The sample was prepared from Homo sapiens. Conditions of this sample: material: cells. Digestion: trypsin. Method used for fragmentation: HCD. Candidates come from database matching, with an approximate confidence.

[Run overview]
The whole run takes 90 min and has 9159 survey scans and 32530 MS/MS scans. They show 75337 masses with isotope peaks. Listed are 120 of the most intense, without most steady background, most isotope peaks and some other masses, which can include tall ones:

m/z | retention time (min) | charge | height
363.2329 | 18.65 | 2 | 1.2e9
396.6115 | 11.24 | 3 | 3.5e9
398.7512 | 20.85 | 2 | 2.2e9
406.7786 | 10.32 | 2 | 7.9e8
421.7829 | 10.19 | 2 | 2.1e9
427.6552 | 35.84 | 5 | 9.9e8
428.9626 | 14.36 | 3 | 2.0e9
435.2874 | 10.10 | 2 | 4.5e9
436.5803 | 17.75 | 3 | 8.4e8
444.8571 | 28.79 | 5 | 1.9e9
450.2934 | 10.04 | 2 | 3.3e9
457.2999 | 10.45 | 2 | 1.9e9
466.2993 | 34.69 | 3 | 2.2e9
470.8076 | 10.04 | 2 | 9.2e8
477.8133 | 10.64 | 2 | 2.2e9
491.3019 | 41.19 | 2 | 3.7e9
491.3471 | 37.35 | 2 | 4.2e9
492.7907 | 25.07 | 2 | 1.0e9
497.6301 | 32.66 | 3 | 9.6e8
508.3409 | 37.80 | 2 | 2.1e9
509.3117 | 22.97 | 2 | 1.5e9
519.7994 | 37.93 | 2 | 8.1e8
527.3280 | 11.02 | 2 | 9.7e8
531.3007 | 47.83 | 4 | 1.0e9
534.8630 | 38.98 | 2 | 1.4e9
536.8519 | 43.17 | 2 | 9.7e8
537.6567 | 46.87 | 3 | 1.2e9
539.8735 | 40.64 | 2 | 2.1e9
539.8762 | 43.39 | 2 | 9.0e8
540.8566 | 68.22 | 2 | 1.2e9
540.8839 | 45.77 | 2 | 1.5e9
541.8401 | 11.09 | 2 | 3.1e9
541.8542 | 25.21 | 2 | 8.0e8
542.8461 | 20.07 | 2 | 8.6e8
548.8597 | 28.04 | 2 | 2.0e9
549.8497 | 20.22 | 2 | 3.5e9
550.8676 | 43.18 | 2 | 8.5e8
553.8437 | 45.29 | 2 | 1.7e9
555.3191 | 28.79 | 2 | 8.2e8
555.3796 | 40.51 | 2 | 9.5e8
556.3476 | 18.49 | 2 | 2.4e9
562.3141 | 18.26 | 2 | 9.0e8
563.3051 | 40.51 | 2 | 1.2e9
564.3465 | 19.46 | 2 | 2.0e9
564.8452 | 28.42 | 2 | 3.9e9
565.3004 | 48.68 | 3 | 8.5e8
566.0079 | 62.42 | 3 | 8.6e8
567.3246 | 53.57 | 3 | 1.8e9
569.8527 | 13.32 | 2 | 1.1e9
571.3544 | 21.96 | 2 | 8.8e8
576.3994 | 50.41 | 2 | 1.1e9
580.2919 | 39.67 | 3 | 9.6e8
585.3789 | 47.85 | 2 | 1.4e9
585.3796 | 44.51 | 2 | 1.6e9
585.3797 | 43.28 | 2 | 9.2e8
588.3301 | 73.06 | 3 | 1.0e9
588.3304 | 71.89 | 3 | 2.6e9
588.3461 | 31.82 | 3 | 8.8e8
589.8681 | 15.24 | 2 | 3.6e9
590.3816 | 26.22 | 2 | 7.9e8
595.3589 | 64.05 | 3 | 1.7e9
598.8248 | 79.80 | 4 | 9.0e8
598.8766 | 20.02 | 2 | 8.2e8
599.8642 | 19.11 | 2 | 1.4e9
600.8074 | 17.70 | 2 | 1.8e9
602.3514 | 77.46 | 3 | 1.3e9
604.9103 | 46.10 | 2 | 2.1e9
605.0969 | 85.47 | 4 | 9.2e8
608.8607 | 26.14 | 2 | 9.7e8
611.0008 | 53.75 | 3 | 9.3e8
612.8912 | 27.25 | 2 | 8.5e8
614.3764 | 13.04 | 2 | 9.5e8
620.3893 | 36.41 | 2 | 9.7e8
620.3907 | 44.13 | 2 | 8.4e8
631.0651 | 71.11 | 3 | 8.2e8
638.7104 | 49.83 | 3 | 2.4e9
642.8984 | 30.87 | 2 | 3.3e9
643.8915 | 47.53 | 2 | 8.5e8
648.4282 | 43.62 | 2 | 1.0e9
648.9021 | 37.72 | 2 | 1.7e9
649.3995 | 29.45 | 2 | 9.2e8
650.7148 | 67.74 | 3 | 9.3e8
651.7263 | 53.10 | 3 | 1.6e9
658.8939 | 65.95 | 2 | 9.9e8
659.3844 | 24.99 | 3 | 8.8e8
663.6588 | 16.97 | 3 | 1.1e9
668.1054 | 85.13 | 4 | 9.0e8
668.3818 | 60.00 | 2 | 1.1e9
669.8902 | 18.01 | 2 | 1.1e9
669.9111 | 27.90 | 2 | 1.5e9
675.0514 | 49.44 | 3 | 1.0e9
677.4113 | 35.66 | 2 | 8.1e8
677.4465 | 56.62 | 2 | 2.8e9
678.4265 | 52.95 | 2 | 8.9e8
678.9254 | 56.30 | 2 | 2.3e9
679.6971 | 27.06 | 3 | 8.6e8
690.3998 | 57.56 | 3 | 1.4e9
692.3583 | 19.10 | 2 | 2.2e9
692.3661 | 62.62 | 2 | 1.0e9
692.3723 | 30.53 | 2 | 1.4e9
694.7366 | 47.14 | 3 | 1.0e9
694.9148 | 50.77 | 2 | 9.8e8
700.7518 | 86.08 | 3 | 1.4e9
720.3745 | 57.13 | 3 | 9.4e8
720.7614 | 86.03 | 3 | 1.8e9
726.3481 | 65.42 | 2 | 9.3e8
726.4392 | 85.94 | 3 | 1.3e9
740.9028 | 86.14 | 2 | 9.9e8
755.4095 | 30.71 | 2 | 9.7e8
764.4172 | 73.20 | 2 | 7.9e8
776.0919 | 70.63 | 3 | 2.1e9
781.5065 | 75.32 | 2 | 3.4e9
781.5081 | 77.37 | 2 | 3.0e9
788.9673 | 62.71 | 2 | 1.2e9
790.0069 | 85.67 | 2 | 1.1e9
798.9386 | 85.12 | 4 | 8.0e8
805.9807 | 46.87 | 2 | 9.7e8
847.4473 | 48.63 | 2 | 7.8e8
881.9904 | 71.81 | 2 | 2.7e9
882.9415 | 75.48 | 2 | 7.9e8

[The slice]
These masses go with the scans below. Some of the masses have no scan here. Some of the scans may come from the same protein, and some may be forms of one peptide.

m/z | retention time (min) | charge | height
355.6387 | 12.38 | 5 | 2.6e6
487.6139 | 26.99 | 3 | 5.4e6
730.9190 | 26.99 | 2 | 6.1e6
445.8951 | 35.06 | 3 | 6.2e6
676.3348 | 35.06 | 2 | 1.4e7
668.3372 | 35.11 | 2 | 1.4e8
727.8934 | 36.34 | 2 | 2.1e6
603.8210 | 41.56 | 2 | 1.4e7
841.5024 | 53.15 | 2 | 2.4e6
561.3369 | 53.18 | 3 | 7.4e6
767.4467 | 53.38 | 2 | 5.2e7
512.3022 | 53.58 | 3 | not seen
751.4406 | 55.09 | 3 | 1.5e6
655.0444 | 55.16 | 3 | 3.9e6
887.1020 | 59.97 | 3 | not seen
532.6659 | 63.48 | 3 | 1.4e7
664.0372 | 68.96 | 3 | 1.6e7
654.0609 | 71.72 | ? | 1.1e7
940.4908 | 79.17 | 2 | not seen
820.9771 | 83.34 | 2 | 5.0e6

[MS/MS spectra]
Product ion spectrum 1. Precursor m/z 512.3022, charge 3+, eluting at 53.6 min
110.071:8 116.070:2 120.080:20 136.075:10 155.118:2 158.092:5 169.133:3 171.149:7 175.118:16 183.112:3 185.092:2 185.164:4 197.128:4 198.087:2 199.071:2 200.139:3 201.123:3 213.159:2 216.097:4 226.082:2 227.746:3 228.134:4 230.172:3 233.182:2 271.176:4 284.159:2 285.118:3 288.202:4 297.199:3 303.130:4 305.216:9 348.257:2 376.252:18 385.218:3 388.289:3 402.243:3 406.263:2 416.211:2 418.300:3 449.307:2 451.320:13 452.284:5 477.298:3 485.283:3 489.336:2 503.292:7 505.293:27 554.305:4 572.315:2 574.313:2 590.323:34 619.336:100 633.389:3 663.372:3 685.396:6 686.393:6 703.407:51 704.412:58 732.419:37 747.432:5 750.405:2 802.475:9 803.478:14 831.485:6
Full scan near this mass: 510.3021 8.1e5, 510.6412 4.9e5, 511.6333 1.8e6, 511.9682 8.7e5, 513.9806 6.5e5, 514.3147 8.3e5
Rank 1: (tmtpro)-AENLVLSTNLR selected as M+1
Probability: 99%
Not ruled out: n/a
From: Centromere protein F (CENPF, P49454)
Ions assigned: 158.092 y1-NH3 | 175.118 y1 | 183.112 internal LS-H2O | 185.164 internal LV-CO | 198.087 internal TN-H2O | 200.139 internal NL-CO | 201.123 internal LS | 213.159 internal LV | 216.097 internal TN | 228.134 internal NL | 271.176 y2-NH3 | 285.118 internal STN-H2O | 288.202 y2 | 303.130 internal STN | 305.216 cleaved tag | 348.257 a1 | 376.252 b1 | 385.218 y3-NH3 | 402.243 y3 | 416.211 internal LSTN | 477.298 a2 | 485.283 y4-H2O | 503.292 y4 | 505.293 b2 | 572.315 y5-H2O | 590.323 y5 | 619.336 b3 | 685.396 y6-H2O | 703.407 y6 | 704.412 y6 13C | 732.419 b4 | 802.475 y7 | 803.478 y7 13C | 831.485 b5

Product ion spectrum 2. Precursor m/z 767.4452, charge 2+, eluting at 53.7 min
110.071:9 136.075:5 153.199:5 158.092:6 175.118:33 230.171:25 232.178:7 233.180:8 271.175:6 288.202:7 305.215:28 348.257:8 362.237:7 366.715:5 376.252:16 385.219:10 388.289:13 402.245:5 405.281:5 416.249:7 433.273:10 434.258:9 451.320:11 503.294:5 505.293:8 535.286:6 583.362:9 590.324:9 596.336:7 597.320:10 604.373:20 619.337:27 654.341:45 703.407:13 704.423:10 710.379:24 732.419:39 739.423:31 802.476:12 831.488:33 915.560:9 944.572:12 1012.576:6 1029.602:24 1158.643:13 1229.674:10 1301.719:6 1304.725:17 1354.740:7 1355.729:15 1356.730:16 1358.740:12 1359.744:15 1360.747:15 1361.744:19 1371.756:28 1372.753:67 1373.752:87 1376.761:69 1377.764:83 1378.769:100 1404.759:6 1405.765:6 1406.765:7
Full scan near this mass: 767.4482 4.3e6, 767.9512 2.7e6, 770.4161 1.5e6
Rank 1: (tmtpro)-AENLVLSTNLR
Probability: 90%
Not ruled out: n/a
From: Centromere protein F (CENPF, P49454)
Ions assigned: 158.092 y1-NH3 | 175.118 y1 | 271.175 y2-NH3 | 288.202 y2 | 305.215 cleaved tag | 348.257 a1 | 376.252 b1 | 385.219 y3-NH3 | 402.245 y3 | 503.294 y4 | 505.293 b2 | 590.324 y5 | 619.337 b3 | 703.407 y6 | 704.423 a4 | 732.419 b4 | 802.476 y7 | 831.488 b5 | 915.560 y8 | 944.572 b6 | 1012.576 y9-NH3 | 1029.602 y9 | 1158.643 y10 | 1229.674 b9-NH3

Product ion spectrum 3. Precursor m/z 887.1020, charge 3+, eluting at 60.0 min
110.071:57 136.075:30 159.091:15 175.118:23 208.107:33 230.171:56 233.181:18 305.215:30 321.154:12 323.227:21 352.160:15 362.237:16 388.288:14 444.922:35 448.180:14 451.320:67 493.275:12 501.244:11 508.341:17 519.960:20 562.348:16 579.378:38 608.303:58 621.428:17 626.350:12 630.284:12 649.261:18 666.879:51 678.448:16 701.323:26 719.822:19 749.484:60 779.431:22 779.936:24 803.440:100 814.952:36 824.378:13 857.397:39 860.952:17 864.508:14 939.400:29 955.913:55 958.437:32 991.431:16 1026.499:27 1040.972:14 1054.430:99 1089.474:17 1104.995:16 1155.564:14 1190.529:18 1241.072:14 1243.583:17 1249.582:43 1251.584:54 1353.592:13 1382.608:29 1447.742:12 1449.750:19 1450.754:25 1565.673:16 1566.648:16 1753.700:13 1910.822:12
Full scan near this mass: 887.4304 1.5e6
Rank 1: (tmtpro)-GMDSEDDLRDEVEDAVQK(tmtpro)
Probability: 99%
Not ruled out: n/a
From: OTU domain-containing protein 3 (OTUD3, Q5T2D3)
Ions assigned: 305.215 cleaved tag | 362.237 b1 | 451.320 y1 | 493.275 b2 | 562.348 y2-NH3 | 579.378 y2 | 608.303 b3 | 678.448 y3 | 719.822 b10^2+ | 749.484 y4 | 803.440 y11^2+ | 824.378 b5 | 860.952 y12^2+ | 864.508 y5 | 939.400 b6 | 955.913 b14^2+ | 991.431 b15^2+ | 1026.499 y15^2+ | 1040.972 b16^2+ | 1054.430 b7 | 1104.995 b17^2+ | 1910.822 b14

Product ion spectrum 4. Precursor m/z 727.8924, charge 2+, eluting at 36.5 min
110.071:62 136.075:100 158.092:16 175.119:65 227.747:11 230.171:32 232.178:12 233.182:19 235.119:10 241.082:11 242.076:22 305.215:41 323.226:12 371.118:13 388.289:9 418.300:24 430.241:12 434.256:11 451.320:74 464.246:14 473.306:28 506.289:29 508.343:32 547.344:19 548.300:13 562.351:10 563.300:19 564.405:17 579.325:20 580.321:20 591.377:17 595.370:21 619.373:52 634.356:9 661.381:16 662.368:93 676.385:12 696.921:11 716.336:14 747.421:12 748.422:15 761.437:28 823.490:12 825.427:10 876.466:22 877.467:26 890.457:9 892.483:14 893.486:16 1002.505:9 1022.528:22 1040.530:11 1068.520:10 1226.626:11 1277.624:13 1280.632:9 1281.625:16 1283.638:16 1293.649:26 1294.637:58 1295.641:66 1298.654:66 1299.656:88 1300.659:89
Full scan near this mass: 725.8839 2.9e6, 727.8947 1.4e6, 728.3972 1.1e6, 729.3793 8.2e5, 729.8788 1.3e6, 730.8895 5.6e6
Rank 1: (tmtpro)-EEIAEYQLR
Probability: 98%
Not ruled out: n/a
From: Centromere protein F (CENPF, P49454)
Ions assigned: 136.075 imm(Y) | 158.092 y1-NH3 | 175.119 y1 | 305.215 cleaved tag | 434.256 b1 | 563.300 b2 | 579.325 y4 | 676.385 b3 | 747.421 b4 | 876.466 b5 | 892.483 y7 | 893.486 y7 13C

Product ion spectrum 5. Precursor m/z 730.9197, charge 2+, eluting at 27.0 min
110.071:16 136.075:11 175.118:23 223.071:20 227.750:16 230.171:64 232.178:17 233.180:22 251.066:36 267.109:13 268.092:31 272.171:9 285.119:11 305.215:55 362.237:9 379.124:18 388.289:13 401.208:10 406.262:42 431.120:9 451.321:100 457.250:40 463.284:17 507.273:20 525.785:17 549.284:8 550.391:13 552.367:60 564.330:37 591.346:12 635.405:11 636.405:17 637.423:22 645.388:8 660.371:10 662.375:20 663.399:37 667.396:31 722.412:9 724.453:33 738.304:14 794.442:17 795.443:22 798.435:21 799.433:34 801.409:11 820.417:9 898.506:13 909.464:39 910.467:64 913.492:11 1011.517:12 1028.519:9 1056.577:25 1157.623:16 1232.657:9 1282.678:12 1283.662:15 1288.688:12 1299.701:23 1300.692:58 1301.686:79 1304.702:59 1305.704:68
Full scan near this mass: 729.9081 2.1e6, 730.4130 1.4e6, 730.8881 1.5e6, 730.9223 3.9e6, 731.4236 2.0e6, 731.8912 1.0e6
Rank 1: (tmtpro)-TGTVMDTK(tmtpro)
Probability: 99%
Not ruled out: n/a
From: Centromere protein F (CENPF, P49454)
Ions assigned: 305.215 cleaved tag | 406.262 b1 | 451.321 y1 | 463.284 b2 | 552.367 y2 | 564.330 b3 | 635.405 a4 | 645.388 b4-H2O | 663.399 b4 | 667.396 y3 | 794.442 b5 | 798.435 y4 | 909.464 b6

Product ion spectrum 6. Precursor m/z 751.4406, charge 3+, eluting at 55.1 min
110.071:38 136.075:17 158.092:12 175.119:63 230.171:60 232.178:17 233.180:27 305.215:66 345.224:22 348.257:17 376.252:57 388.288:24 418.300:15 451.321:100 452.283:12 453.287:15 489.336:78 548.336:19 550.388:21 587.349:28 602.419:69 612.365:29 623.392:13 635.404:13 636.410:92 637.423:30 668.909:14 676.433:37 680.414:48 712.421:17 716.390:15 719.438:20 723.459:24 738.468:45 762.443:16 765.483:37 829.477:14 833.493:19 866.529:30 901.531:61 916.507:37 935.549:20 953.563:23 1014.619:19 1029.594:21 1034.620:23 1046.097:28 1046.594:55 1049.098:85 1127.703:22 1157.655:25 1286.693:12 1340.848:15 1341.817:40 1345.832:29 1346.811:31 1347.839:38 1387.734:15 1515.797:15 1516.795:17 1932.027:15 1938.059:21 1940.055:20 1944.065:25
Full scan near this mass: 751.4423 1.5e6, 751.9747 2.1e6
Rank 1: (tmtpro)-K(tmtpro)QTEQLSLELEVAR
Probability: 99%
Not ruled out: n/a
From: Centromere protein F (CENPF, P49454)
Ions assigned: 158.092 y1-NH3 | 175.119 y1 | 305.215 cleaved tag | 345.224 y3 | 548.336 b4^2+ | 587.349 y5 | 612.365 b5^2+ | 668.909 b6^2+ | 712.421 b7^2+ | 716.390 y6 | 829.477 y7 | 833.493 b9^2+ | 916.507 y8 | 1029.594 y9 | 1157.655 y10 | 1286.693 y11 | 1387.734 y12 | 1515.797 y13 | 1516.795 y13 13C

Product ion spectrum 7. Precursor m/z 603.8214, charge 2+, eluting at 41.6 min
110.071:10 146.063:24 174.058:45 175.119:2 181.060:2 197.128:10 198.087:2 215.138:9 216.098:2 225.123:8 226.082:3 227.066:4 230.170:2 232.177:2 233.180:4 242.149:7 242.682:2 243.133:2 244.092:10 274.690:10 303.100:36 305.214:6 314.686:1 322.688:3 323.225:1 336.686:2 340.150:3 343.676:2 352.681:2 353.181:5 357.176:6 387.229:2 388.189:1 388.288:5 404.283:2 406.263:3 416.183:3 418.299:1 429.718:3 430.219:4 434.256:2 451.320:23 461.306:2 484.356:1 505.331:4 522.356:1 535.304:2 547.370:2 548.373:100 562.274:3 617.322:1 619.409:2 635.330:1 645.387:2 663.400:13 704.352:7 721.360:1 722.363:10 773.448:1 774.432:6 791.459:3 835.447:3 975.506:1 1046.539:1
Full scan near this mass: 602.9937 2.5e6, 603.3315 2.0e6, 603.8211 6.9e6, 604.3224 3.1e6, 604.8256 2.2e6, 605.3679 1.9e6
Rank 1: (ac)-MELQDPK(tmtpro)
Probability: 99%
Not ruled out: n/a
From: Sodium-coupled neutral amino acid transporter 5 (SLC38A5, Q8WUX1)
Ions assigned: 146.063 a1 | 174.058 b1 | 215.138 internal EL-CO | 216.098 internal QD-CO | 225.123 internal EL-H2O | 242.149 internal LQ | 243.133 internal EL | 244.092 internal QD | 303.100 b2 | 305.214 cleaved tag | 357.176 internal LQD | 387.229 y4-H2O^2+ | 388.189 a3 | 416.183 b3 | 451.320 y1 | 548.373 y2 | 645.387 y3-H2O | 663.400 y3 | 773.448 y4-H2O | 774.432 y4-NH3 | 791.459 y4

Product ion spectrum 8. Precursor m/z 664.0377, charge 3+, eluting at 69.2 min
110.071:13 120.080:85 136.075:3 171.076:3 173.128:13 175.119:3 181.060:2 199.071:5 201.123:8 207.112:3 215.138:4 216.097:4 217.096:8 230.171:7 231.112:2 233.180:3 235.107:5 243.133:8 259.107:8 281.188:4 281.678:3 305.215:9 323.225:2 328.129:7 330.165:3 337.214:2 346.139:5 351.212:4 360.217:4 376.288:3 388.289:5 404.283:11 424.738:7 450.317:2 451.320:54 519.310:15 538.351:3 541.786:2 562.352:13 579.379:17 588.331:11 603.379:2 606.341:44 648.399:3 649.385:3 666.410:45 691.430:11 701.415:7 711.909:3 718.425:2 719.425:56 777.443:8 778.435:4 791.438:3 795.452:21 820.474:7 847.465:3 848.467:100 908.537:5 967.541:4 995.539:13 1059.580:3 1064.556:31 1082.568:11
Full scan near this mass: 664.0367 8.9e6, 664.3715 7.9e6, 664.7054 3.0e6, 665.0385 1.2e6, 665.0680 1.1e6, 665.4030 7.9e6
Rank 1: (tmtpro)-VDSLEFSLESQK(tmtpro)
Probability: 99%
Not ruled out: n/a
From: Centromere protein F (CENPF, P49454)
Ions assigned: 120.080 imm(F) | 173.128 internal SL-CO | 201.123 internal SL | 207.112 internal FS-CO | 215.138 internal LE-CO | 216.097 internal SQ | 217.096 internal FS-H2O | 235.107 internal FS | 243.133 internal LE | 281.678 y2-NH3^2+ | 305.215 cleaved tag | 330.165 internal SLE | 376.288 a1 | 404.283 b1 | 451.320 y1 | 519.310 b2 | 562.352 y2-NH3 | 579.379 y2 | 588.331 b3-H2O | 606.341 b3 | 648.399 y3-H2O | 649.385 y3-NH3 | 666.410 y3 | 691.430 a4 | 701.415 b4-H2O | 719.425 b4 | 777.443 y4-H2O | 795.452 y4 | 820.474 a5 | 848.467 b5 | 908.537 y5 | 967.541 a6 | 995.539 b6 | 1064.556 b7-H2O | 1082.568 b7

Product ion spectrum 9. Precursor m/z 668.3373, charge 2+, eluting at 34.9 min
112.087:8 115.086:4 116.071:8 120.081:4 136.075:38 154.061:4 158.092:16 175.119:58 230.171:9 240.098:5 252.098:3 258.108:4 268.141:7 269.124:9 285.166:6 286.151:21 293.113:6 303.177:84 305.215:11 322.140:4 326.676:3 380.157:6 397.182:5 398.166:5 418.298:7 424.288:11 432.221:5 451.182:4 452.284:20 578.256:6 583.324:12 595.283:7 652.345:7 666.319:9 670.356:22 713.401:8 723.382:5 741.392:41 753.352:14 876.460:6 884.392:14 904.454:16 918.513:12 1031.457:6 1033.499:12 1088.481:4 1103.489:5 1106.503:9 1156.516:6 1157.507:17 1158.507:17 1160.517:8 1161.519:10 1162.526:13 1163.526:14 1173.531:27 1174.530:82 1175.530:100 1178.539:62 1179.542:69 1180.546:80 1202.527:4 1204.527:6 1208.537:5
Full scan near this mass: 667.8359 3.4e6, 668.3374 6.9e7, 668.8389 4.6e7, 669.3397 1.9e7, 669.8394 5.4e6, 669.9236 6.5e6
Rank 1: (tmtpro)-FMSAYEQR
Probability: 99%
Not ruled out: n/a
From: Splicing factor 3A subunit 2 (SF3A2, Q15428)
Ions assigned: 112.087 imm(R-NH3) | 120.081 imm(F) | 136.075 imm(Y) | 158.092 y1-NH3 | 175.119 y1 | 285.166 y2-H2O | 286.151 y2-NH3 | 303.177 y2 | 305.215 cleaved tag | 322.140 internal SAY | 424.288 a1 | 432.221 y3 | 451.182 internal SAYE | 452.284 b1 | 578.256 y4-NH3 | 583.324 b2 | 595.283 y4 | 652.345 b3-H2O | 666.319 y5 | 670.356 b3 | 713.401 a4 | 723.382 b4-H2O | 741.392 b4 | 753.352 y6 | 876.460 a5 | 884.392 y7 | 904.454 b5 | 1033.499 b6

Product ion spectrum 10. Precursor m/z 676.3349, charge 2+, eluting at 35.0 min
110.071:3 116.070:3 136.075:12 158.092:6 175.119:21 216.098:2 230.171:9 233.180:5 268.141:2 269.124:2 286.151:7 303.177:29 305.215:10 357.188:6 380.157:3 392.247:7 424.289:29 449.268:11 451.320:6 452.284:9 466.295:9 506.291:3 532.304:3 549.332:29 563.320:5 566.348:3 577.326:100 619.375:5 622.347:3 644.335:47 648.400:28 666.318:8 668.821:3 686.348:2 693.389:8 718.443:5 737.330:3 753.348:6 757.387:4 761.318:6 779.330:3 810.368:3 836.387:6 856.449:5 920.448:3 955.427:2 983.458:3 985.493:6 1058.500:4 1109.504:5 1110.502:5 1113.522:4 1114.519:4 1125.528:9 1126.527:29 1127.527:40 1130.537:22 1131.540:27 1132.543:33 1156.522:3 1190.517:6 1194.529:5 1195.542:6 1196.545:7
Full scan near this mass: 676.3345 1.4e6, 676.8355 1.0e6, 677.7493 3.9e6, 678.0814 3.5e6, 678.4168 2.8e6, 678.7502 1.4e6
Compared with scan 9, this peptide measures about 16.00 Da heavier. Recurring here: scan 9's b1, y1, y2, y5 and y6. Shifted by that mass: that scan's b3 to 686.348, b4 to 757.387, b5 to 920.448.
Rank 1: (tmtpro)-FM(ox)SAYEQR
Probability: 99%
Not ruled out: n/a
From: Splicing factor 3A subunit 2 (SF3A2, Q15428)
Ions assigned: 136.075 imm(Y) | 158.092 y1-NH3 | 175.119 y1 | 286.151 y2-NH3 | 303.177 y2 | 305.215 cleaved tag | 424.289 a1 | 452.284 b1 | 622.347 b3-CH4SO | 644.335 parent-CH4SO^2+ | 666.318 y5 | 686.348 b3 | 693.389 b4-CH4SO | 753.348 y6 | 757.387 b4 | 836.387 y7-CH4SO | 856.449 b5-CH4SO | 920.448 b5 | 985.493 b6-CH4SO

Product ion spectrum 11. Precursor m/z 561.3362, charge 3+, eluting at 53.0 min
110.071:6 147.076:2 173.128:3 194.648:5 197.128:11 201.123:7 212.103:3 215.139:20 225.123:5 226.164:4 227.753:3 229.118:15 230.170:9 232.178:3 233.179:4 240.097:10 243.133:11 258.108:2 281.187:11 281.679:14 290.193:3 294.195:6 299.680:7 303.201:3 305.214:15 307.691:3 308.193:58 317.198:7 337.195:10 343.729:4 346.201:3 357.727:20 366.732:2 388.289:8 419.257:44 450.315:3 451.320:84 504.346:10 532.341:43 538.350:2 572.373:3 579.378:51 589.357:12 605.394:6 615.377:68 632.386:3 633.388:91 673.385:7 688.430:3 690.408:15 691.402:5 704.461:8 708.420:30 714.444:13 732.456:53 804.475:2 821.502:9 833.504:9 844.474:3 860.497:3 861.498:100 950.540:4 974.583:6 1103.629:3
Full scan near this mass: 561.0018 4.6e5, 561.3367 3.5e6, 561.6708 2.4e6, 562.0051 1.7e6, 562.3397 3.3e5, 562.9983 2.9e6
Rank 1: (tmtpro)-NLTVELEQK(tmtpro)
Probability: 99%
Not ruled out: n/a
From: Centromere protein F (CENPF, P49454)
Ions assigned: 173.128 internal TV-CO | 197.128 internal LT-H2O | 201.123 internal TV | 215.139 internal LT | 225.123 internal EL-H2O | 226.164 y1^2+ | 229.118 internal VE | 240.097 internal EQ-H2O | 243.133 internal EL | 258.108 internal EQ | 281.679 y2-NH3^2+ | 290.193 y2^2+ | 305.214 cleaved tag | 346.201 y3-NH3^2+ | 419.257 b1 | 451.320 y1 | 504.346 a2 | 532.341 b2 | 579.378 y2 | 605.394 a3 | 615.377 b3-H2O | 633.388 b3 | 690.408 y3-H2O | 704.461 a4 | 708.420 y3 | 714.444 b4-H2O | 732.456 b4 | 804.475 y4-NH3 | 821.502 y4 | 833.504 a5 | 844.474 b5-NH3 | 861.498 b5 | 950.540 y5 | 974.583 b6 | 1103.629 b7

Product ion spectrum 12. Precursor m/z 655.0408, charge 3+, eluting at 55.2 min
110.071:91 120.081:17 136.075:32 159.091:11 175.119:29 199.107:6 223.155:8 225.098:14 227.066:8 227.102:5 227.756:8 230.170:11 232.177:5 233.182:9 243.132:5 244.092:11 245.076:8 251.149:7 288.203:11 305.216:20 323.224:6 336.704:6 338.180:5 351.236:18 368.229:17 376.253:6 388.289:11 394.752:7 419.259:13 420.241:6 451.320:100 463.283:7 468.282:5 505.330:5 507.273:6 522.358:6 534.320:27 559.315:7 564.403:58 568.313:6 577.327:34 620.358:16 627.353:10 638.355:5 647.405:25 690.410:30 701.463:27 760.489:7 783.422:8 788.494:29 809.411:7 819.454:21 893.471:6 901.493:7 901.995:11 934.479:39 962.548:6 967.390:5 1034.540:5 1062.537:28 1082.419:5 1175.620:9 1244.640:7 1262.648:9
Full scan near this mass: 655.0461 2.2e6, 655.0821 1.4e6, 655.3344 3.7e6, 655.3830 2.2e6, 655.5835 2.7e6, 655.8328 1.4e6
Rank 1: (tmtpro)-NGTLEDQLSHLK(tmtpro)
Probability: 99%
Not ruled out: n/a
From: Alpha-actinin-4 (ACTN4, O43707)
Ions assigned: 110.071 imm(H) | 223.155 internal HL-CO | 225.098 internal SH | 227.066 internal ED-H2O | 243.132 internal LE | 244.092 internal DQ | 245.076 internal ED | 251.149 internal HL | 305.216 cleaved tag | 338.180 internal LSH | 351.236 y3^2+ | 394.752 y4^2+ | 419.259 b1 | 451.320 y1 | 559.315 b3-H2O | 564.403 y2 | 577.327 b3 | 690.410 b4 | 701.463 y3 | 788.494 y4 | 819.454 b5 | 934.479 b6 | 1034.540 a7 | 1062.537 b7 | 1175.620 b8 | 1244.640 b9-H2O | 1262.648 b9

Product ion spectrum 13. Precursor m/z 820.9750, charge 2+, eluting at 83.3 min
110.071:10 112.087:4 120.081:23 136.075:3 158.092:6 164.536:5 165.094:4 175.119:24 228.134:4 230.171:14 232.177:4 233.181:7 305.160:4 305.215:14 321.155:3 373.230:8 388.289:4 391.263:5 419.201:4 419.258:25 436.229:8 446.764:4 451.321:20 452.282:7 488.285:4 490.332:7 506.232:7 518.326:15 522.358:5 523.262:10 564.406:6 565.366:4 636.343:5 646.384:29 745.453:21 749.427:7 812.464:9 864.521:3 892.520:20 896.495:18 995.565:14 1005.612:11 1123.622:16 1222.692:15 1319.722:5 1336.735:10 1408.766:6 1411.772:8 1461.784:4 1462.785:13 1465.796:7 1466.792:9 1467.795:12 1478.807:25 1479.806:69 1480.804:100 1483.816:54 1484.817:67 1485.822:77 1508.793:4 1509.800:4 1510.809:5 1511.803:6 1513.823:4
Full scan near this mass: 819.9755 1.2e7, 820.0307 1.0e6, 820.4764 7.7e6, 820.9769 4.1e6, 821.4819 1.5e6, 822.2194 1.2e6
Rank 1: (tmtpro)-NVQVFLISGGFR
Probability: 99%
Not ruled out: n/a
From: Phosphoserine phosphatase (PSPH, P78330)
Ions assigned: 112.087 imm(R-NH3) | 120.081 imm(F) | 158.092 y1-NH3 | 175.119 y1 | 305.160 y2-NH3 | 305.215 cleaved tag | 391.263 a1 | 419.201 y4-NH3 | 419.258 b1 | 436.229 y4 | 488.285 internal QVFL | 490.332 a2 | 506.232 y5-NH3 | 518.326 b2 | 523.262 y5 | 636.343 y6 | 646.384 b3 | 745.453 b4 | 749.427 y7 | 812.464 parent-NH3^2+ | 864.521 a5 | 892.520 b5 | 896.495 y8 | 995.565 y9 | 1005.612 b6 | 1123.622 y10 | 1222.692 y11

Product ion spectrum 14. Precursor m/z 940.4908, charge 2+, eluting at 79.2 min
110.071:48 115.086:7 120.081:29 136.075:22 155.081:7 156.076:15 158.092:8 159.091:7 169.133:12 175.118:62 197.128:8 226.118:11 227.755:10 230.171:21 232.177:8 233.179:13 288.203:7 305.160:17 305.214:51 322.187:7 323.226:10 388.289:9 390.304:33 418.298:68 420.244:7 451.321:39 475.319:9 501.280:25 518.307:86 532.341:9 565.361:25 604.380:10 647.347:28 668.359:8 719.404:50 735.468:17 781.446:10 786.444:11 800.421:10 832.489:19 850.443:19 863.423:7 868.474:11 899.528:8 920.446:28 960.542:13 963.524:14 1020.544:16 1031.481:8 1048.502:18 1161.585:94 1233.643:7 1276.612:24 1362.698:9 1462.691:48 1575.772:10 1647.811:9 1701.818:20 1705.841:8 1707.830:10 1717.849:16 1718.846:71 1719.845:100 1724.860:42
Rank 1: (tmtpro)-IWDLQGSEEPVFR
Probability: 90%
Not ruled out: n/a
From: WD repeat-containing protein 74 (WDR74, Q6RFH5)
Ions assigned: 120.081 imm(F) | 158.092 y1-NH3 | 159.091 imm(W) | 169.133 internal PV-CO | 175.118 y1 | 197.128 internal PV | 305.160 y2-NH3 | 305.214 cleaved tag | 322.187 y2 | 390.304 a1 | 418.298 b1 | 501.280 y4-NH3 | 518.307 y4 | 604.380 b2 | 647.347 y5 | 719.404 b3 | 832.489 b4 | 863.423 y7 | 920.446 y8 | 960.542 b5 | 1031.481 y9-NH3 | 1048.502 y9 | 1161.585 y10 | 1233.643 b8 | 1276.612 y11 | 1462.691 y12

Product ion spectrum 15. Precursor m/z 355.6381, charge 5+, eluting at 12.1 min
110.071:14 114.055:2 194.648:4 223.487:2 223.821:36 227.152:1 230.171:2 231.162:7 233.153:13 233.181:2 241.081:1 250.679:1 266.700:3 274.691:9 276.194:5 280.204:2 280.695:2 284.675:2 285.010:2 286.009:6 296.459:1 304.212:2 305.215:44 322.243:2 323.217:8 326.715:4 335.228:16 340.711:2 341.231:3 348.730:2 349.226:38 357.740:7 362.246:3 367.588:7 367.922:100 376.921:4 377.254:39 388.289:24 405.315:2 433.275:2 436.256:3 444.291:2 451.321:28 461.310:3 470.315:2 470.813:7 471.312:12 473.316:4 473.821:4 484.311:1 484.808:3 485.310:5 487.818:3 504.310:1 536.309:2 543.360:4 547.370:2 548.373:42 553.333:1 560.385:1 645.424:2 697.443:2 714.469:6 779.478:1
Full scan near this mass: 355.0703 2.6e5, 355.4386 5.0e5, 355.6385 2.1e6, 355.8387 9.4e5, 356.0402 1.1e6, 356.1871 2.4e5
Rank 1: (tmtpro)-RVHK(tmtpro)PPK(tmtpro)
Probability: 99%
Not ruled out: n/a
From: Alpha-actinin-4 (ACTN4, O43707)
Ions assigned: 110.071 imm(H) | 231.162 b1^2+ | 233.153 b3^3+ | 274.691 y2^2+ | 280.695 b2^2+ | 305.215 cleaved tag | 323.217 y3^2+ | 340.711 b3-NH3^2+ | 349.226 b3^2+ | 377.254 b4^3+ | 451.321 y1 | 543.360 b2-NH3 | 548.373 y2 | 560.385 b2 | 645.424 y3 | 697.443 b3

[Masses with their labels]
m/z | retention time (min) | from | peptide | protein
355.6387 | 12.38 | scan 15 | (tmtpro)-RVHK(tmtpro)PPK(tmtpro) | ACTN4
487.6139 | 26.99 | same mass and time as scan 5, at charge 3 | (tmtpro)-TGTVMDTK(tmtpro) | CENPF
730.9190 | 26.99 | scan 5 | (tmtpro)-TGTVMDTK(tmtpro) | CENPF
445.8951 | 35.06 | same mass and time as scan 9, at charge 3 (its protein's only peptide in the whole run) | (tmtpro)-FMSAYEQR | SF3A2 (rests on one peptide)
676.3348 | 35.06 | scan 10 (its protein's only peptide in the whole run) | (tmtpro)-FM(ox)SAYEQR | SF3A2 (rests on one peptide)
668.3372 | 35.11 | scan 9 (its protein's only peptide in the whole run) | (tmtpro)-FMSAYEQR | SF3A2 (rests on one peptide)
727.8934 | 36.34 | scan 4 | (tmtpro)-EEIAEYQLR | CENPF
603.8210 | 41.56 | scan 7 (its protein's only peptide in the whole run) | (ac)-MELQDPK(tmtpro) | SLC38A5 (rests on one peptide)
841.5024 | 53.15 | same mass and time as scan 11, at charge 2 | (tmtpro)-NLTVELEQK(tmtpro) | CENPF
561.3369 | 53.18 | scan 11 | (tmtpro)-NLTVELEQK(tmtpro) | CENPF
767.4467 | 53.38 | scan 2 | (tmtpro)-AENLVLSTNLR | CENPF
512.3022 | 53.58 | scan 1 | (tmtpro)-AENLVLSTNLR selected as M+1 | CENPF
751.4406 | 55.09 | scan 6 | (tmtpro)-K(tmtpro)QTEQLSLELEVAR | CENPF
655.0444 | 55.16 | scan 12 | (tmtpro)-NGTLEDQLSHLK(tmtpro) | ACTN4
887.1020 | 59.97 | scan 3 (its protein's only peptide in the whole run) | (tmtpro)-GMDSEDDLRDEVEDAVQK(tmtpro) | OTUD3 (rests on one peptide)
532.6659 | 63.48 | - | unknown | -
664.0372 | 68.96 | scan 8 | (tmtpro)-VDSLEFSLESQK(tmtpro) | CENPF
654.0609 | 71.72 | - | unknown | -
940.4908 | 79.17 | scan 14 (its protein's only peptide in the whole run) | (tmtpro)-IWDLQGSEEPVFR | WDR74 (rests on one peptide)
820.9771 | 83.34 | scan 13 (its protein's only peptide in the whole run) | (tmtpro)-NVQVFLISGGFR | PSPH (rests on one peptide)

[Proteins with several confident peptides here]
- Scans 1, 2, 4, 5, 6, 8 and 11: 6 peptides of Centromere protein F (CENPF, P49454). These scans cover residues 832-843, 1444-1454, 1629-1642, 2560-2568, 2694-2702 and 2828-2835 of its 3114 residues.
- Scans 12 and 15: 2 peptides of Alpha-actinin-4 (ACTN4, O43707). These scans cover residues 340-346 and 680-691 of its 911 residues.